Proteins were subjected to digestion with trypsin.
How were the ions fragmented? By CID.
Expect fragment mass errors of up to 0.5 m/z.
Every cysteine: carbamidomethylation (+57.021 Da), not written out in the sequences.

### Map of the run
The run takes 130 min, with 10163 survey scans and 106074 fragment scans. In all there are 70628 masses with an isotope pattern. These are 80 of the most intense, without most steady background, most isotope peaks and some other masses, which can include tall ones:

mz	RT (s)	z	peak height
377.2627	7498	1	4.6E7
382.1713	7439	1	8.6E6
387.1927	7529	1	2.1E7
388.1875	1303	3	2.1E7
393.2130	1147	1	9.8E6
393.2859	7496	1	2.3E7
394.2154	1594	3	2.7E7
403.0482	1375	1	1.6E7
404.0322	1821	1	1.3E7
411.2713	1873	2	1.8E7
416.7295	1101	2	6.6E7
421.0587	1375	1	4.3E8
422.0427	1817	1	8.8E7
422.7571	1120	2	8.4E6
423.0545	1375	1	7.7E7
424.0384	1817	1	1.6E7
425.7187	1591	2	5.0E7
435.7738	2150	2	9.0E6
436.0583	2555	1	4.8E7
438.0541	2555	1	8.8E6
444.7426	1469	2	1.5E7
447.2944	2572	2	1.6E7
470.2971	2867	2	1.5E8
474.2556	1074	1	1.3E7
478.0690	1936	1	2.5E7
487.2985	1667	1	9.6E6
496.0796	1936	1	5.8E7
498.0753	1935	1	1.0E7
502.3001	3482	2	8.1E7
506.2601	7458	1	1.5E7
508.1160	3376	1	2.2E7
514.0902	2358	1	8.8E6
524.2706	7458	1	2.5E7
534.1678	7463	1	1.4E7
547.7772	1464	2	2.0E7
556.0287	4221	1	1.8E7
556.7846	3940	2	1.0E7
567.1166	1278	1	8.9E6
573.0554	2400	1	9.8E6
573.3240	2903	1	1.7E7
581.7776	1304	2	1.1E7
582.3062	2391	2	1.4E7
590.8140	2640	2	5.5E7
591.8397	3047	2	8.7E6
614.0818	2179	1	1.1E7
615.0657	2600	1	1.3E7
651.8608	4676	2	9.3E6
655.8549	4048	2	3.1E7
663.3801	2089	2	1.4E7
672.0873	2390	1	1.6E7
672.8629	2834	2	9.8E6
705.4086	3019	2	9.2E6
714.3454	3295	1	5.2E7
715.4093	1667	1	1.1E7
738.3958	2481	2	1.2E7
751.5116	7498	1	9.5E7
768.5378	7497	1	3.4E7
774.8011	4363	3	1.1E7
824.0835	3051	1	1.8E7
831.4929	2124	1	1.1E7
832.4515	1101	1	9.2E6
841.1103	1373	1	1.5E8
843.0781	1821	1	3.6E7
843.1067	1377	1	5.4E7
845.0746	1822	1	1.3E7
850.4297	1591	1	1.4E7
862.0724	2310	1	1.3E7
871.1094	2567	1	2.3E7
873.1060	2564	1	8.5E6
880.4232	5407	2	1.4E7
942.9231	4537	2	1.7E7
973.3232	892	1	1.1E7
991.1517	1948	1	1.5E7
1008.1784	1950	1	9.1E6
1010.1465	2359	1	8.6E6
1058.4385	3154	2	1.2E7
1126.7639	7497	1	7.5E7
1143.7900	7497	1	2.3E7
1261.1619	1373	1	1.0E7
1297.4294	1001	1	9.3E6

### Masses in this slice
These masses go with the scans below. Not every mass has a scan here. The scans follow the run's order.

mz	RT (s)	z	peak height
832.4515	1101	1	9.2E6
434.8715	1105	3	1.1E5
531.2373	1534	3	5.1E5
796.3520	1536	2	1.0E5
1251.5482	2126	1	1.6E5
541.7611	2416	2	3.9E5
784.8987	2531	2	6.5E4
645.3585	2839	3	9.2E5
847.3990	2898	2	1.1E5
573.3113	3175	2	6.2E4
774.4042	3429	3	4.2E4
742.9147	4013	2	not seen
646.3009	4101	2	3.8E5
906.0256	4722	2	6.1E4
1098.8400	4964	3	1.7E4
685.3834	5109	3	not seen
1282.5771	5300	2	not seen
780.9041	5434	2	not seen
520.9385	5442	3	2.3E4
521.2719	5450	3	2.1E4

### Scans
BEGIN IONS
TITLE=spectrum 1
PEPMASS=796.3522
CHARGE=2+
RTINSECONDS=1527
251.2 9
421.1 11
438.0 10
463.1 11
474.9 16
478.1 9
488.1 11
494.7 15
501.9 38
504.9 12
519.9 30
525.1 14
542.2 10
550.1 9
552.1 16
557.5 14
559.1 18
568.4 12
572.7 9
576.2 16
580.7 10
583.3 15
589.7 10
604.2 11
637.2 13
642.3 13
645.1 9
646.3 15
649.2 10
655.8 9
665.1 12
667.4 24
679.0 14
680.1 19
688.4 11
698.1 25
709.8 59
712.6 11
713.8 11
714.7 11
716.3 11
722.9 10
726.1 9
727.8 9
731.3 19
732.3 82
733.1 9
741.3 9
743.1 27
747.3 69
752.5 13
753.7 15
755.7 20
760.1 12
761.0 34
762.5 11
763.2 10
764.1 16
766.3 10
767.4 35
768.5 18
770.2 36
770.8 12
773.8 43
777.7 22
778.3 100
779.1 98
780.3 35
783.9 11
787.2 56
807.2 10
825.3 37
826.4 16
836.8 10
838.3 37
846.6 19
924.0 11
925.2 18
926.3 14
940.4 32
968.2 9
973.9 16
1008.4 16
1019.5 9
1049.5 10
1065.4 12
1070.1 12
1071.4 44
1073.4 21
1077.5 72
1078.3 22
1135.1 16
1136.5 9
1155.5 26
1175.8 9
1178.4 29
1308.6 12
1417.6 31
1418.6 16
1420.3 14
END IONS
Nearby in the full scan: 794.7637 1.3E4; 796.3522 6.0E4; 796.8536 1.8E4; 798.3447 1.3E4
Top hit: VGQETHDASTEFDR, probability 0.99
Fragment assignments: 667.4 is y5, 747.3 is y13++, 767.4 is b7, 768.5 is b7 13C, 787.2 is precursor-H2O++, 825.3 is y7, 826.4 is y7 13C, 838.3 is b8, 940.4 is y8, 1008.4 is b10-H2O, 1077.5 is y9, 1078.3 is y9 13C, 1155.5 is b11, 1178.4 is y10, 1417.6 is b13

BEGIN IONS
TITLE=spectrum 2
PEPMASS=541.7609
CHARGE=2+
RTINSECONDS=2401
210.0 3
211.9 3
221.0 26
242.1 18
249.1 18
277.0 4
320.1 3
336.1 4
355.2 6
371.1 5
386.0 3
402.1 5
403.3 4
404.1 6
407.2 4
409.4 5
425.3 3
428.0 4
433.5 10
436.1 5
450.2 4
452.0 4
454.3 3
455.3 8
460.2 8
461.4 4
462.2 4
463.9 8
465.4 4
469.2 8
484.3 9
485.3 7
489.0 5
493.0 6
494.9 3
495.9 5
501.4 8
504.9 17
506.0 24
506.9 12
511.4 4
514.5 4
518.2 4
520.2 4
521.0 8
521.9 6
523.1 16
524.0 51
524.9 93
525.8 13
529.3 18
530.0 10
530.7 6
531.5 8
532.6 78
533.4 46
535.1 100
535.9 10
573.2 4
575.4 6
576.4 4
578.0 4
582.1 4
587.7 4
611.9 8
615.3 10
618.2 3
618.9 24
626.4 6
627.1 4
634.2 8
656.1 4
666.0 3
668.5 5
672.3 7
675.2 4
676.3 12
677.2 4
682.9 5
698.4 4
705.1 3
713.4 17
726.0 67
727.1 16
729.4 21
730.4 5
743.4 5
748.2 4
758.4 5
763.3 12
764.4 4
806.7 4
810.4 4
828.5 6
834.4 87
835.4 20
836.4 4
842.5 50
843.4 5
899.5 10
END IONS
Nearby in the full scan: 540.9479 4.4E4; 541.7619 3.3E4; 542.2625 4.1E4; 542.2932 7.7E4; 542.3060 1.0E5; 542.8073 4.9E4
Top hit: unidentified

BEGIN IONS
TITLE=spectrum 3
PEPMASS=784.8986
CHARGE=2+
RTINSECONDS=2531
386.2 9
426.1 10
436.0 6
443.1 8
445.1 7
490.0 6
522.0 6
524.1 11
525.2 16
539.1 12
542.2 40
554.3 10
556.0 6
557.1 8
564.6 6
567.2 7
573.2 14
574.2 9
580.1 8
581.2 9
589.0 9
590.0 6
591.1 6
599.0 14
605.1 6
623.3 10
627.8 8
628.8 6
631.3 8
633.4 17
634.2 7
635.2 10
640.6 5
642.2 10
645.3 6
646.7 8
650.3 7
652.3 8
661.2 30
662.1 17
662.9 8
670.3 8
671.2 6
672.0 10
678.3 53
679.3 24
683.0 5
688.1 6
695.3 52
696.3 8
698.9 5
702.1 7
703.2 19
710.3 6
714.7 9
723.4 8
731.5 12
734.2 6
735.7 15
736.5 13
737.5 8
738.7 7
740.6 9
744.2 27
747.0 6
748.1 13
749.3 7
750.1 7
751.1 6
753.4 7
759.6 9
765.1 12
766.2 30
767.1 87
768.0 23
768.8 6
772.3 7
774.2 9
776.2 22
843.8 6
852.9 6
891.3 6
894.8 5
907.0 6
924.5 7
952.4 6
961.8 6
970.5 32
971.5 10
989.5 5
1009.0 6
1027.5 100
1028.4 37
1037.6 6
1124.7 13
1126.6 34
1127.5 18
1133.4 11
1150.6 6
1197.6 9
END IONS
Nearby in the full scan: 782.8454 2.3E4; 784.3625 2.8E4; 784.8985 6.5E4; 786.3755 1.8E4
Top hit: GDQAAVGPVELSSPNK, probability 0.99
Fragment assignments: 426.1 is b5-NH3, 443.1 is b5, 445.1 is y4, 524.1 is b6-H2O, 525.2 is b6-NH3, 542.2 is b6, 581.2 is b7-H2O, 645.3 is y6, 678.3 is b8-H2O, 774.2 is y7, 776.2 is precursor-H2O++, 924.5 is b10, 952.4 is y9-H2O, 970.5 is y9, 971.5 is y9 13C, 1027.5 is y10, 1028.4 is y10 13C, 1037.6 is b11, 1124.7 is b12, 1126.6 is y11, 1127.5 is y11 13C, 1197.6 is y12

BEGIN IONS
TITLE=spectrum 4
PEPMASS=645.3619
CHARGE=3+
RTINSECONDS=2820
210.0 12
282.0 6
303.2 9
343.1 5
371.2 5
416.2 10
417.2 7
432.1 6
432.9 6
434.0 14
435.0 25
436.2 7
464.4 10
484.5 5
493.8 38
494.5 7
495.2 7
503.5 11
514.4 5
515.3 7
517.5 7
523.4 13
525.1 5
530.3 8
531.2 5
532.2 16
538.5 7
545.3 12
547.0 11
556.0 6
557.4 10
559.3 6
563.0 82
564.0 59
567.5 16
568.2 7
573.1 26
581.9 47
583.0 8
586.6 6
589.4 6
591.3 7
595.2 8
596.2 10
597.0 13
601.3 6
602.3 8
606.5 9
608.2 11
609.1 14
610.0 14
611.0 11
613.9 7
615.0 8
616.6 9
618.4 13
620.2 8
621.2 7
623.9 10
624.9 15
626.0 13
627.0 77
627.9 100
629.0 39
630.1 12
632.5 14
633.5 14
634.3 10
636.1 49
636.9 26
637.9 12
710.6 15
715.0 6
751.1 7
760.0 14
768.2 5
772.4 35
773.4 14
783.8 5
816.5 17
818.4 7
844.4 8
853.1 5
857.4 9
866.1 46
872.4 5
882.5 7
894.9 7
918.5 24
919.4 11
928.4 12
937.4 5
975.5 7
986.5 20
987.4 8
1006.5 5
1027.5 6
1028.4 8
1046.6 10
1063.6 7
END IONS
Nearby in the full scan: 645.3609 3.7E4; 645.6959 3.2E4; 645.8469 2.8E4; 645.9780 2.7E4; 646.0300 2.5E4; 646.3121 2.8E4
Top hit: TPVHTIATNAGVEGAVIVGK, probability 0.99
Fragment assignments: 303.2 is y3, 416.2 is y4, 515.3 is y5, 523.4 is b11-H2O++, 532.2 is b11++, 557.4 is y12++, 581.9 is b12++, 586.6 is y6, 608.2 is y13++, 710.6 is b15++, 760.0 is b16++, 772.4 is y8, 773.4 is y8 13C, 816.5 is b17++, 866.1 is b18++, 918.5 is b9-NH3, 919.4 is b9-NH3 13C, 928.4 is y10, 1006.5 is b10, 1063.6 is b11

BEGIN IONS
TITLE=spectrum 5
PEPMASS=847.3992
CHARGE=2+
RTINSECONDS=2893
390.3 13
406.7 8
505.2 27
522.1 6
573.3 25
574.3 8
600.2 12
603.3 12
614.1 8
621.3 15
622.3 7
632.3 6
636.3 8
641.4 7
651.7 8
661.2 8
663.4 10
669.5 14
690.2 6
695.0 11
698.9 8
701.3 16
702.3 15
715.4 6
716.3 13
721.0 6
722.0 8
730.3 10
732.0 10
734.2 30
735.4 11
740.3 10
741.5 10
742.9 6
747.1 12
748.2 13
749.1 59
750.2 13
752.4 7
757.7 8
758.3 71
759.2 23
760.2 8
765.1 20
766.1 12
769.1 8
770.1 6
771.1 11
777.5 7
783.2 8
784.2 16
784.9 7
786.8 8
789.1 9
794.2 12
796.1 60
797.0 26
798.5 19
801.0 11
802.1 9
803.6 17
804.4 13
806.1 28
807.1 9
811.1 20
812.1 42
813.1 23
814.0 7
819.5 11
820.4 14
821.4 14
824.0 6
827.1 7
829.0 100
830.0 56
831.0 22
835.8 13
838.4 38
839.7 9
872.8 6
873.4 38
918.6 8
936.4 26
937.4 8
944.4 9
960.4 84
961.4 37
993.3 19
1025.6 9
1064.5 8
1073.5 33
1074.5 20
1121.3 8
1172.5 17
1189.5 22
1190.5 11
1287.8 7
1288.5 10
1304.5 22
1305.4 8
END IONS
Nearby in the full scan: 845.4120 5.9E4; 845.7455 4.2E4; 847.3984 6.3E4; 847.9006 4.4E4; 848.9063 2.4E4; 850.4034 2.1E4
Top hit: AYATDVLSDGPVDNEK, probability 0.99
Fragment assignments: 505.2 is y4, 522.1 is b5, 603.3 is b6-H2O, 621.3 is b6, 622.3 is b6 13C, 695.0 is y13++, 701.3 is y6, 716.3 is b7-H2O, 730.3 is y14++, 734.2 is b7, 735.4 is b7 13C, 740.3 is y7-H2O, 758.3 is y7, 759.2 is y7 13C, 812.1 is y15++, 838.4 is precursor-H2O++, 873.4 is y8, 936.4 is b9, 937.4 is b9 13C, 960.4 is y9, 961.4 is y9 13C, 1073.5 is y10, 1074.5 is y10 13C, 1172.5 is y11, 1189.5 is b12, 1190.5 is b12 13C, 1304.5 is b13, 1305.4 is b13 13C

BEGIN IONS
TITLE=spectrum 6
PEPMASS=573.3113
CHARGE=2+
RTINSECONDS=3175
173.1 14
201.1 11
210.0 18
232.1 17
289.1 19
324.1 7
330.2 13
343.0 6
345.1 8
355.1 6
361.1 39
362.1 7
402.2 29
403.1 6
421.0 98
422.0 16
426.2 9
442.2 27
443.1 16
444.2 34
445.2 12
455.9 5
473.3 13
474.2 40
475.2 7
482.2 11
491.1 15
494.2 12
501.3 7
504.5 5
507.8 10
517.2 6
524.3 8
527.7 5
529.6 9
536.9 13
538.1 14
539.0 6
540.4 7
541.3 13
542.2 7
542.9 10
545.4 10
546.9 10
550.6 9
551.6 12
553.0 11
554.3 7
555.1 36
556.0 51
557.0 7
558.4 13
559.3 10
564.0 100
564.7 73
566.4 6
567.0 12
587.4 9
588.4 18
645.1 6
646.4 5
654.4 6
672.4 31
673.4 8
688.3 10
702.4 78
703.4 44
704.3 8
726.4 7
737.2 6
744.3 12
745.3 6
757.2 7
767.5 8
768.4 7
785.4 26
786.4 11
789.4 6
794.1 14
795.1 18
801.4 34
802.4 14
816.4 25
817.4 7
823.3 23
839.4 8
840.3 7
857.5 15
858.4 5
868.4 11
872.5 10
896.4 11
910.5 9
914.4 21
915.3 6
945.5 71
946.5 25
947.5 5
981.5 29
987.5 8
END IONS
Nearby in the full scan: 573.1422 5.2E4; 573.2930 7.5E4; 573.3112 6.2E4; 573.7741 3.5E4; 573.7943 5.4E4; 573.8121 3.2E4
Top hit: TVELDSVLGGR, probability 0.99
Fragment assignments: 173.1 is a2, 201.1 is b2, 232.1 is y2, 289.1 is y3, 330.2 is b3, 402.2 is y4, 403.1 is y4 13C, 473.3 is y9++, 501.3 is y5, 540.4 is b5-H2O, 558.4 is b5, 564.0 is precursor-H2O++, 588.4 is y6, 726.4 is b7-H2O, 744.3 is b7, 745.3 is b7 13C, 816.4 is y8, 817.4 is y8 13C, 839.4 is b8-H2O, 857.5 is b8, 858.4 is b8 13C, 896.4 is b9-H2O, 914.4 is b9, 915.3 is b9 13C, 945.5 is y9, 946.5 is y9 13C

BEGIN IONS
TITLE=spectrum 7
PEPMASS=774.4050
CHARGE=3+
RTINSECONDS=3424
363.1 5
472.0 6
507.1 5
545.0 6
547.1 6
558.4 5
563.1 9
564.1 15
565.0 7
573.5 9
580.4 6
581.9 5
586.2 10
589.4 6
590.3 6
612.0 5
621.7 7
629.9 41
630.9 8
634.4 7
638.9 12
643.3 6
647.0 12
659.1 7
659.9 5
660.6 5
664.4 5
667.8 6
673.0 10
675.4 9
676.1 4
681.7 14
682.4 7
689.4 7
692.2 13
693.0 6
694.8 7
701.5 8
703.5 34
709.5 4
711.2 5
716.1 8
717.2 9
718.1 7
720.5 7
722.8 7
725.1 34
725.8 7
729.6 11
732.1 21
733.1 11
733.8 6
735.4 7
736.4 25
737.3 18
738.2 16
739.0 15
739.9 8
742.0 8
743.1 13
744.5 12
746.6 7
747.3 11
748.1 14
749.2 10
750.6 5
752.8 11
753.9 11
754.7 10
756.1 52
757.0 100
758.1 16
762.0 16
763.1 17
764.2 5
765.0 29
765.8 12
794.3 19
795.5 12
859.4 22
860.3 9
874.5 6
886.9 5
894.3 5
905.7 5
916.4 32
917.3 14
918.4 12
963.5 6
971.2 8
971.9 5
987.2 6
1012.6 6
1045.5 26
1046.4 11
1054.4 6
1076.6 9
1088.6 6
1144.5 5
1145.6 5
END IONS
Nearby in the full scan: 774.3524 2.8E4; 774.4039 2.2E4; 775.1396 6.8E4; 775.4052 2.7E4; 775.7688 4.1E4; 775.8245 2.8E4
Top hit: AVADHGDLALITVEGPQVTASEK, probability 0.98
Fragment assignments: 363.1 is y3, 589.4 is b12++, 629.9 is b13-H2O++, 634.4 is y6, 638.9 is b13++, 703.5 is b14++, 732.1 is b15++, 736.4 is y14++, 859.4 is y8, 860.3 is y8 13C, 916.4 is y9, 917.3 is y9 13C, 963.5 is b10, 1045.5 is y10, 1046.4 is y10 13C, 1076.6 is b11, 1144.5 is y11

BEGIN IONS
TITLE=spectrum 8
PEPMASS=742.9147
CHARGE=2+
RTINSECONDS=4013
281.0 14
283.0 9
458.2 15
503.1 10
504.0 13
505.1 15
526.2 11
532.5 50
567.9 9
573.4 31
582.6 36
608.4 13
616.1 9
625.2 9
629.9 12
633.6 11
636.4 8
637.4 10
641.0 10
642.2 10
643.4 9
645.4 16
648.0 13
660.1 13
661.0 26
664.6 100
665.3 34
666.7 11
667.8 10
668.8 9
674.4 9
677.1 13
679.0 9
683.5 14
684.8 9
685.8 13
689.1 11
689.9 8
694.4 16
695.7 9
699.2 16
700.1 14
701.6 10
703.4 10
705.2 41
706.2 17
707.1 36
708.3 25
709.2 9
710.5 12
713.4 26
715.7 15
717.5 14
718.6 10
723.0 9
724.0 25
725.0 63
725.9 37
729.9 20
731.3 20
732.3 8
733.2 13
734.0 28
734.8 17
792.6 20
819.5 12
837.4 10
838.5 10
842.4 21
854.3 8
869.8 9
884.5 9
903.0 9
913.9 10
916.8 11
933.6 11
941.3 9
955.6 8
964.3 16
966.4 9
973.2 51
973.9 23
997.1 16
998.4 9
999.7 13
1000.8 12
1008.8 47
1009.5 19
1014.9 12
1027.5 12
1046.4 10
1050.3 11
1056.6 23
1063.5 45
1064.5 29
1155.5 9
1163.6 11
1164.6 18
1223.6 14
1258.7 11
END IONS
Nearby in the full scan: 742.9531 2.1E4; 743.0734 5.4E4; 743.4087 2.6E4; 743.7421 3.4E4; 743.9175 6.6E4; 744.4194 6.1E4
Top hit: ESIVDVEGVVTLPK, probability 0.90
Fragment assignments: 458.2 is y4, 526.2 is b5-H2O, 625.2 is b6-H2O, 713.4 is y7, 734.0 is precursor-H2O++, 842.4 is y8, 941.3 is y9, 1009.5 is b10-H2O, 1027.5 is b10, 1056.6 is y10, 1155.5 is y11, 1223.6 is b12-H2O

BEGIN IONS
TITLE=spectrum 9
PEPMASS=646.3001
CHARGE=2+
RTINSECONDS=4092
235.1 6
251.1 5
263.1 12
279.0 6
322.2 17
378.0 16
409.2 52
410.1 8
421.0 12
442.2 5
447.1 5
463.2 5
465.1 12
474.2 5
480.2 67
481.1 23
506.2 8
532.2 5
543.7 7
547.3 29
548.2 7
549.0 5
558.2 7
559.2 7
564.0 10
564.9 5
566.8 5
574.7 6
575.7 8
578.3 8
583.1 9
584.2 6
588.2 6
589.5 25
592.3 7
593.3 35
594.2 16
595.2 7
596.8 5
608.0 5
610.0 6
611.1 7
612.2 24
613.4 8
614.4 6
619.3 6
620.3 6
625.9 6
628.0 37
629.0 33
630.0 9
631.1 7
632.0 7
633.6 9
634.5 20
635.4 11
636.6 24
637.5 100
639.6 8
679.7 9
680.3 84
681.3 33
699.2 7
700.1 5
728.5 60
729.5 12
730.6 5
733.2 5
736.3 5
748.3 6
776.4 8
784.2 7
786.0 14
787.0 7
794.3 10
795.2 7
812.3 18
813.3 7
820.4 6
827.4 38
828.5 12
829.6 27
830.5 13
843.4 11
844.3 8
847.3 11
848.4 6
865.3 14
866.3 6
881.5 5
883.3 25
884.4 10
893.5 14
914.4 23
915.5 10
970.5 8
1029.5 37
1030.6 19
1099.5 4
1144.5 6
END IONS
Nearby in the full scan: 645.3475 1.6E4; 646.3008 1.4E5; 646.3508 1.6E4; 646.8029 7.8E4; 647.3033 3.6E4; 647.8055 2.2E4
Top hit: FDDSFSLASFR, probability 0.99
Fragment assignments: 235.1 is a2, 263.1 is b2, 322.2 is y2, 378.0 is b3, 409.2 is y3, 410.1 is y3 13C, 447.1 is b4-H2O, 463.2 is y4-NH3, 465.1 is b4, 480.2 is y4, 481.1 is y4 13C, 593.3 is y5, 612.2 is b5, 637.5 is precursor-H2O++, 680.3 is y6, 681.3 is y6 13C, 699.2 is b6, 794.3 is b7-H2O, 795.2 is b7-H2O 13C, 812.3 is b7, 813.3 is b7 13C, 827.4 is y7, 828.5 is y7 13C, 865.3 is b8-H2O, 866.3 is b8-H2O 13C, 883.3 is b8, 884.4 is b8 13C, 914.4 is y8, 915.5 is y8 13C, 970.5 is b9, 1029.5 is y9, 1030.6 is y9 13C, 1099.5 is b10-H2O, 1144.5 is y10

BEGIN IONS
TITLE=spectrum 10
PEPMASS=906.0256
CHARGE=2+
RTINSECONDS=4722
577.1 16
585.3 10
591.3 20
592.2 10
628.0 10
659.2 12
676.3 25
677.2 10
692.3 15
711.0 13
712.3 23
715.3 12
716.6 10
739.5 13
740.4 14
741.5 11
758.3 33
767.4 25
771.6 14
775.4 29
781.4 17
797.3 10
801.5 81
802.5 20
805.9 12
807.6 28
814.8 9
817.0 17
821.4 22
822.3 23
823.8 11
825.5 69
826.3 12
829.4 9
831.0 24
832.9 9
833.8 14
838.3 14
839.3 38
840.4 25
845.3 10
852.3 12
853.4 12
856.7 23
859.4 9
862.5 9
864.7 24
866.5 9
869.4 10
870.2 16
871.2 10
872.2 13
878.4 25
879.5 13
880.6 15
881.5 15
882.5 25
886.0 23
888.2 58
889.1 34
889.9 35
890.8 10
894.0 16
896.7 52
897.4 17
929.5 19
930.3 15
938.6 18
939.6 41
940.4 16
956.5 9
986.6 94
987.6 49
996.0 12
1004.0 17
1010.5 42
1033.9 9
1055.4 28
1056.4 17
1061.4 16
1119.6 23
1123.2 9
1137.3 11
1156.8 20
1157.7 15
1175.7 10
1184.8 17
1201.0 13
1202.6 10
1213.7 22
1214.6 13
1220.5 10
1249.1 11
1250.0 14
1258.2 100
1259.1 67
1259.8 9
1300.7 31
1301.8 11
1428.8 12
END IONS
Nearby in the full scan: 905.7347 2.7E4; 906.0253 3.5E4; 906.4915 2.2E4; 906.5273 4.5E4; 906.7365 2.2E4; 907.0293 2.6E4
Top hit: VAVLGASGGIGQPLSLLMK, probability 0.99
Fragment assignments: 591.3 is y5, 592.2 is y5 13C, 771.6 is y16++, 801.5 is y7, 802.5 is y7 13C, 825.5 is b10, 826.3 is b10 13C, 882.5 is b11, 896.7 is precursor-H2O++, 929.5 is y8, 986.6 is y9, 987.6 is y9 13C, 1010.5 is b12, 1156.8 is y11, 1157.7 is y11 13C, 1213.7 is y12, 1214.6 is y12 13C, 1300.7 is y13, 1301.8 is y13 13C, 1428.8 is y15

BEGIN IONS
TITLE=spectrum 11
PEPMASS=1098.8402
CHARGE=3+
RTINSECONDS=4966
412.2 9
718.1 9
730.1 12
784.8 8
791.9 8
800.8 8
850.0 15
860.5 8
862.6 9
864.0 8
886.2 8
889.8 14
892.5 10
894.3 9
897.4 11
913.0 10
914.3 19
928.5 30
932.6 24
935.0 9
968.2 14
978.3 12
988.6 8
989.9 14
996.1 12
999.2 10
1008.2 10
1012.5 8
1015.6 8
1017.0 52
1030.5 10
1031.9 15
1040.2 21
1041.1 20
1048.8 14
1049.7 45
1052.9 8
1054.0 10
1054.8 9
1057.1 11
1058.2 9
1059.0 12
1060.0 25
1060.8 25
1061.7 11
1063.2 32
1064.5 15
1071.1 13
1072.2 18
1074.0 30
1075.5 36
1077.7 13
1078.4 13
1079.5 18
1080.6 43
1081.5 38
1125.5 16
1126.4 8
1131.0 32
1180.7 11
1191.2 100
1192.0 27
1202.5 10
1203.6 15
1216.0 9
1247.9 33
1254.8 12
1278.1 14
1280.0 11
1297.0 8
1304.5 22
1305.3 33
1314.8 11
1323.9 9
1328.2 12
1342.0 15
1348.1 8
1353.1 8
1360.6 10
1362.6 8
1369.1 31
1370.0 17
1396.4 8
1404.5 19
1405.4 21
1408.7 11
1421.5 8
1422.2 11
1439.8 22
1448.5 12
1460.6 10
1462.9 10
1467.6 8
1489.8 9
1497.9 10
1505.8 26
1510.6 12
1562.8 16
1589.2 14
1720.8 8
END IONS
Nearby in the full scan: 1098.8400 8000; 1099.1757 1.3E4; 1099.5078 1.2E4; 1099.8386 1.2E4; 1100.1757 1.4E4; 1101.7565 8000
Top hit: VANDSAENIMMNVSEEELYNLPTAEFAHR, probability 0.90
Fragment assignments: 897.4 is b9-NH3, 914.3 is b9, 928.5 is y8, 932.6 is b17++, 1060.0 is y18++, 1125.5 is y19++, 1191.2 is y20++, 1247.9 is y21++, 1304.5 is y22++, 1369.1 is y23++, 1404.5 is y24++, 1448.5 is y25++, 1505.8 is y26++, 1562.8 is y27++

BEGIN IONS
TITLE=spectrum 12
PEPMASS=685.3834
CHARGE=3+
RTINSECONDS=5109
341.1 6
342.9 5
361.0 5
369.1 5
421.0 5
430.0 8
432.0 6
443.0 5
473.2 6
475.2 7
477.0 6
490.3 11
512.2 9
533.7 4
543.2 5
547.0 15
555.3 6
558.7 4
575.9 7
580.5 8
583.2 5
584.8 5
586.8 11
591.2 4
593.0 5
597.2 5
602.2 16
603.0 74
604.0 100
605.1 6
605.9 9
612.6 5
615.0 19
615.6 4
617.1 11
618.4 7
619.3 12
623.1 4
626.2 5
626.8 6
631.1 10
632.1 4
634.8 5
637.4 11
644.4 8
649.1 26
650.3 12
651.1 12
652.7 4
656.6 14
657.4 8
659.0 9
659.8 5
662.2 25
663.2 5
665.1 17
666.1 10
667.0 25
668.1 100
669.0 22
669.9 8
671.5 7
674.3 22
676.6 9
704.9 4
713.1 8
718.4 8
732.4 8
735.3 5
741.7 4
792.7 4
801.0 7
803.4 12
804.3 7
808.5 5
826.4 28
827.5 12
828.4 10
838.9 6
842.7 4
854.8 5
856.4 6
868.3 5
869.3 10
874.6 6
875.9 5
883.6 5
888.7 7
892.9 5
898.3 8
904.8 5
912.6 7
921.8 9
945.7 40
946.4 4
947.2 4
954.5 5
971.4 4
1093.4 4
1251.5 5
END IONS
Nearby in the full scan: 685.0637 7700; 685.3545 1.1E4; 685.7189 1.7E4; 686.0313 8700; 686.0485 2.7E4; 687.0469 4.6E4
Top hit: VIGGDISAIPGISAALEETIK, probability 0.99
Fragment assignments: 490.3 is y4, 555.3 is b6, 602.2 is y5-NH3, 605.9 is y12-H2O++, 615.0 is y12++, 619.3 is y5, 662.2 is b15++ or y13-H2O++, 671.5 is y13++, 732.4 is y6, 803.4 is y7, 804.3 is y7 13C, 808.5 is b9-H2O, 826.4 is b9, 827.5 is b9 13C, 874.6 is y8, 898.3 is b19++, 921.8 is y19++, 945.7 is b20-H2O++

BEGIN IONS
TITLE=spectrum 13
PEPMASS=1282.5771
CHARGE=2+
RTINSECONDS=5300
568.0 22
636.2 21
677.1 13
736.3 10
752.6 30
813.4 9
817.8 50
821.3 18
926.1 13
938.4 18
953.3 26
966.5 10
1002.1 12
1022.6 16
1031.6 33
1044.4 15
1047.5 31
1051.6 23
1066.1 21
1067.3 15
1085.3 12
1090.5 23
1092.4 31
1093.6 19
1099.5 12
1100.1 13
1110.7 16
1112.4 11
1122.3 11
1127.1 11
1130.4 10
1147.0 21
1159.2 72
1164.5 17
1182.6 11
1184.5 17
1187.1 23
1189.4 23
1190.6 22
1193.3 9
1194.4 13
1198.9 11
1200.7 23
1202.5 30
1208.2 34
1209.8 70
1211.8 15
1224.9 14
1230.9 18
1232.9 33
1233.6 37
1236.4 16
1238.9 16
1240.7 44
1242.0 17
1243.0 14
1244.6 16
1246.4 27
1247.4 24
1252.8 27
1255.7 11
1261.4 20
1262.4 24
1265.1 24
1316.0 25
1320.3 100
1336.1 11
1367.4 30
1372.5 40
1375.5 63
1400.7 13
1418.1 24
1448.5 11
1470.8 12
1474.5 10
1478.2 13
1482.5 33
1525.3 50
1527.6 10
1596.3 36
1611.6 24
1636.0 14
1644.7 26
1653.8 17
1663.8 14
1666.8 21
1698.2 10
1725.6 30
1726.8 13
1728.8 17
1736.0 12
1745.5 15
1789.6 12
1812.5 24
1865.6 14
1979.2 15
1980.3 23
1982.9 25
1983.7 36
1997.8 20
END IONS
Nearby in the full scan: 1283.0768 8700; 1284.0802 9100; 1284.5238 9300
Top hit: DFPVPYVNSAVEEDYSAVGGGYTQ, probability 0.90
Fragment assignments: 752.6 is y8, 821.3 is y9-H2O, 1090.5 is b10, 1189.4 is b11, 1246.4 is y12, 1247.4 is y12 13C, 1375.5 is y13, 1474.5 is y14, 1725.6 is b15, 1726.8 is b15 13C, 1812.5 is b16, 1982.9 is b18, 1983.7 is b18 13C

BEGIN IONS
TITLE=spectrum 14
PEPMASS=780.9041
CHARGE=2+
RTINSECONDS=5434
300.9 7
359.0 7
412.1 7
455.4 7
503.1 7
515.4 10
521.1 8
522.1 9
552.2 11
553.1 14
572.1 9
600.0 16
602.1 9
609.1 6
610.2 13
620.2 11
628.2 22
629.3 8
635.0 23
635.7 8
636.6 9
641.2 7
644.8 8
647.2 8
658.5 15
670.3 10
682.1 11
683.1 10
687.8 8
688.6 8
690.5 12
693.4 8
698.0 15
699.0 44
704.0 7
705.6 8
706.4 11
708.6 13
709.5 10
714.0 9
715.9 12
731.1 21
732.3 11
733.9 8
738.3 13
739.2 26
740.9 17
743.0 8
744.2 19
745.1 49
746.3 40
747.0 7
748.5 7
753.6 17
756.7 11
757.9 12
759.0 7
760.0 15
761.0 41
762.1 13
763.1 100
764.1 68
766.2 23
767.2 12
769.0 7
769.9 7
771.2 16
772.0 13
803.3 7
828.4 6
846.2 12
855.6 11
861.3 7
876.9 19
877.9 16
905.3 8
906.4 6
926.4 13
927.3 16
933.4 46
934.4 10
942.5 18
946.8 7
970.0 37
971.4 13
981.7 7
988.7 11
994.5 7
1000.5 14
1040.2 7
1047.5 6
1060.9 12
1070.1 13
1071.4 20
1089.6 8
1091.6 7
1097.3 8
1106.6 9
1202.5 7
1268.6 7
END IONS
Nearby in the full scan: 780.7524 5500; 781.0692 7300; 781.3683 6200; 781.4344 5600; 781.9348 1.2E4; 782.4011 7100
Top hit: DAAGEALGAFDALLAR, probability 0.90
Fragment assignments: 455.4 is y4-NH3, 515.4 is b6, 610.2 is b7-H2O, 628.2 is b7, 629.3 is b7 13C, 658.5 is y6, 687.8 is y14++, 738.3 is b9-H2O, 933.4 is y9, 934.4 is y9 13C, 1000.5 is b11-H2O, 1071.4 is b12-H2O, 1089.6 is b12, 1202.5 is b13

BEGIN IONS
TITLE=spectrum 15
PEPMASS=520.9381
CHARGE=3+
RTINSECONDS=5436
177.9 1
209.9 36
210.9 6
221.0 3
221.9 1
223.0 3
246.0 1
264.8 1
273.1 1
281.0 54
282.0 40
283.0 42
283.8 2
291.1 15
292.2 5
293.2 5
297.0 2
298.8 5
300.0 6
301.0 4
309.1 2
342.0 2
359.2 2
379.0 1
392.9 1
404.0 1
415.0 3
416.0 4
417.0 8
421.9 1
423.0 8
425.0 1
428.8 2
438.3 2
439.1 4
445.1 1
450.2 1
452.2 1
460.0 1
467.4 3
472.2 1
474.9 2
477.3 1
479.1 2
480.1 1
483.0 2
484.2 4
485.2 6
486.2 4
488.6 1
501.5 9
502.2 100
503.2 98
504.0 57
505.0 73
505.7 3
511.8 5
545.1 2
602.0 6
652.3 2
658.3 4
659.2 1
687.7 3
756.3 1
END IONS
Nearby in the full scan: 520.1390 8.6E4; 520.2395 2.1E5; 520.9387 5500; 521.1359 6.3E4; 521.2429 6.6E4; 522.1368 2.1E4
Top hit: DAAGEALGAFDALLAR, probability 0.90
Fragment assignments: 359.2 is y3, 467.4 is y9++, 602.0 is b13++

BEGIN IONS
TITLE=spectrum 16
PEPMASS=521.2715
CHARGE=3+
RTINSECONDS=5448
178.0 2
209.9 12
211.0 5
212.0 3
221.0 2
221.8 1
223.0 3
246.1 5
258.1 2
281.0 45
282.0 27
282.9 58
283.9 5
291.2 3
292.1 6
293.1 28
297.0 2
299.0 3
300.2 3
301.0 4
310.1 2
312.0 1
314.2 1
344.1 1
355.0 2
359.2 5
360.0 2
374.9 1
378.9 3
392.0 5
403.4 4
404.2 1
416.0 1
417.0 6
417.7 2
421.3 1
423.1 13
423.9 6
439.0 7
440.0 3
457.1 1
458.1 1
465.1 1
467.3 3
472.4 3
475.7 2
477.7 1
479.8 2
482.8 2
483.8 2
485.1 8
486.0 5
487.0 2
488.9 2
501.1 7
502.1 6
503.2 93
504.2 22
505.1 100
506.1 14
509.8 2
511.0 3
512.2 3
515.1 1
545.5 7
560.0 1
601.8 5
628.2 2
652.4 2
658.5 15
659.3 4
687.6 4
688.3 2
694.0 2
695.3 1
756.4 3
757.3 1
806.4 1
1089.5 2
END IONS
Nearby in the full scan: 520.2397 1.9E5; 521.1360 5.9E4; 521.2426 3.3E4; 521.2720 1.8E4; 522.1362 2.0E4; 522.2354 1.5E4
Top hit: DAAGEALGAFDALLAR with an M+1 precursor, probability 0.90
Fragment assignments: 246.1 is y2, 359.2 is y3, 378.9 is b9++, 403.4 is y7++, 439.0 is y8++, 467.3 is y9++, 472.4 is y4, 545.5 is b12++, 601.8 is b13++, 658.5 is y6 or b14++, 694.0 is b15++, 756.4 is b9, 757.3 is b9 13C

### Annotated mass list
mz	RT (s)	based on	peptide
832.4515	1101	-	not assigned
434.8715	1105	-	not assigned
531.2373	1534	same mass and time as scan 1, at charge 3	VGQETHDASTEFDR
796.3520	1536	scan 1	VGQETHDASTEFDR
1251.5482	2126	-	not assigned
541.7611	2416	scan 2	not assigned
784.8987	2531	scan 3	GDQAAVGPVELSSPNK
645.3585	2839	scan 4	TPVHTIATNAGVEGAVIVGK
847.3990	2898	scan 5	AYATDVLSDGPVDNEK
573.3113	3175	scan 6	TVELDSVLGGR
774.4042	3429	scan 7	AVADHGDLALITVEGPQVTASEK
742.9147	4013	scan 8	ESIVDVEGVVTLPK
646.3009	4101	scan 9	FDDSFSLASFR
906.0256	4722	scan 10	VAVLGASGGIGQPLSLLMK
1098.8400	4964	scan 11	VANDSAENIMMNVSEEELYNLPTAEFAHR
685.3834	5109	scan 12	VIGGDISAIPGISAALEETIK
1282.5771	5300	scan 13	DFPVPYVNSAVEEDYSAVGGGYTQ
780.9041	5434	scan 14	DAAGEALGAFDALLAR
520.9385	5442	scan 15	DAAGEALGAFDALLAR
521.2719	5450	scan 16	DAAGEALGAFDALLAR with an M+1 precursor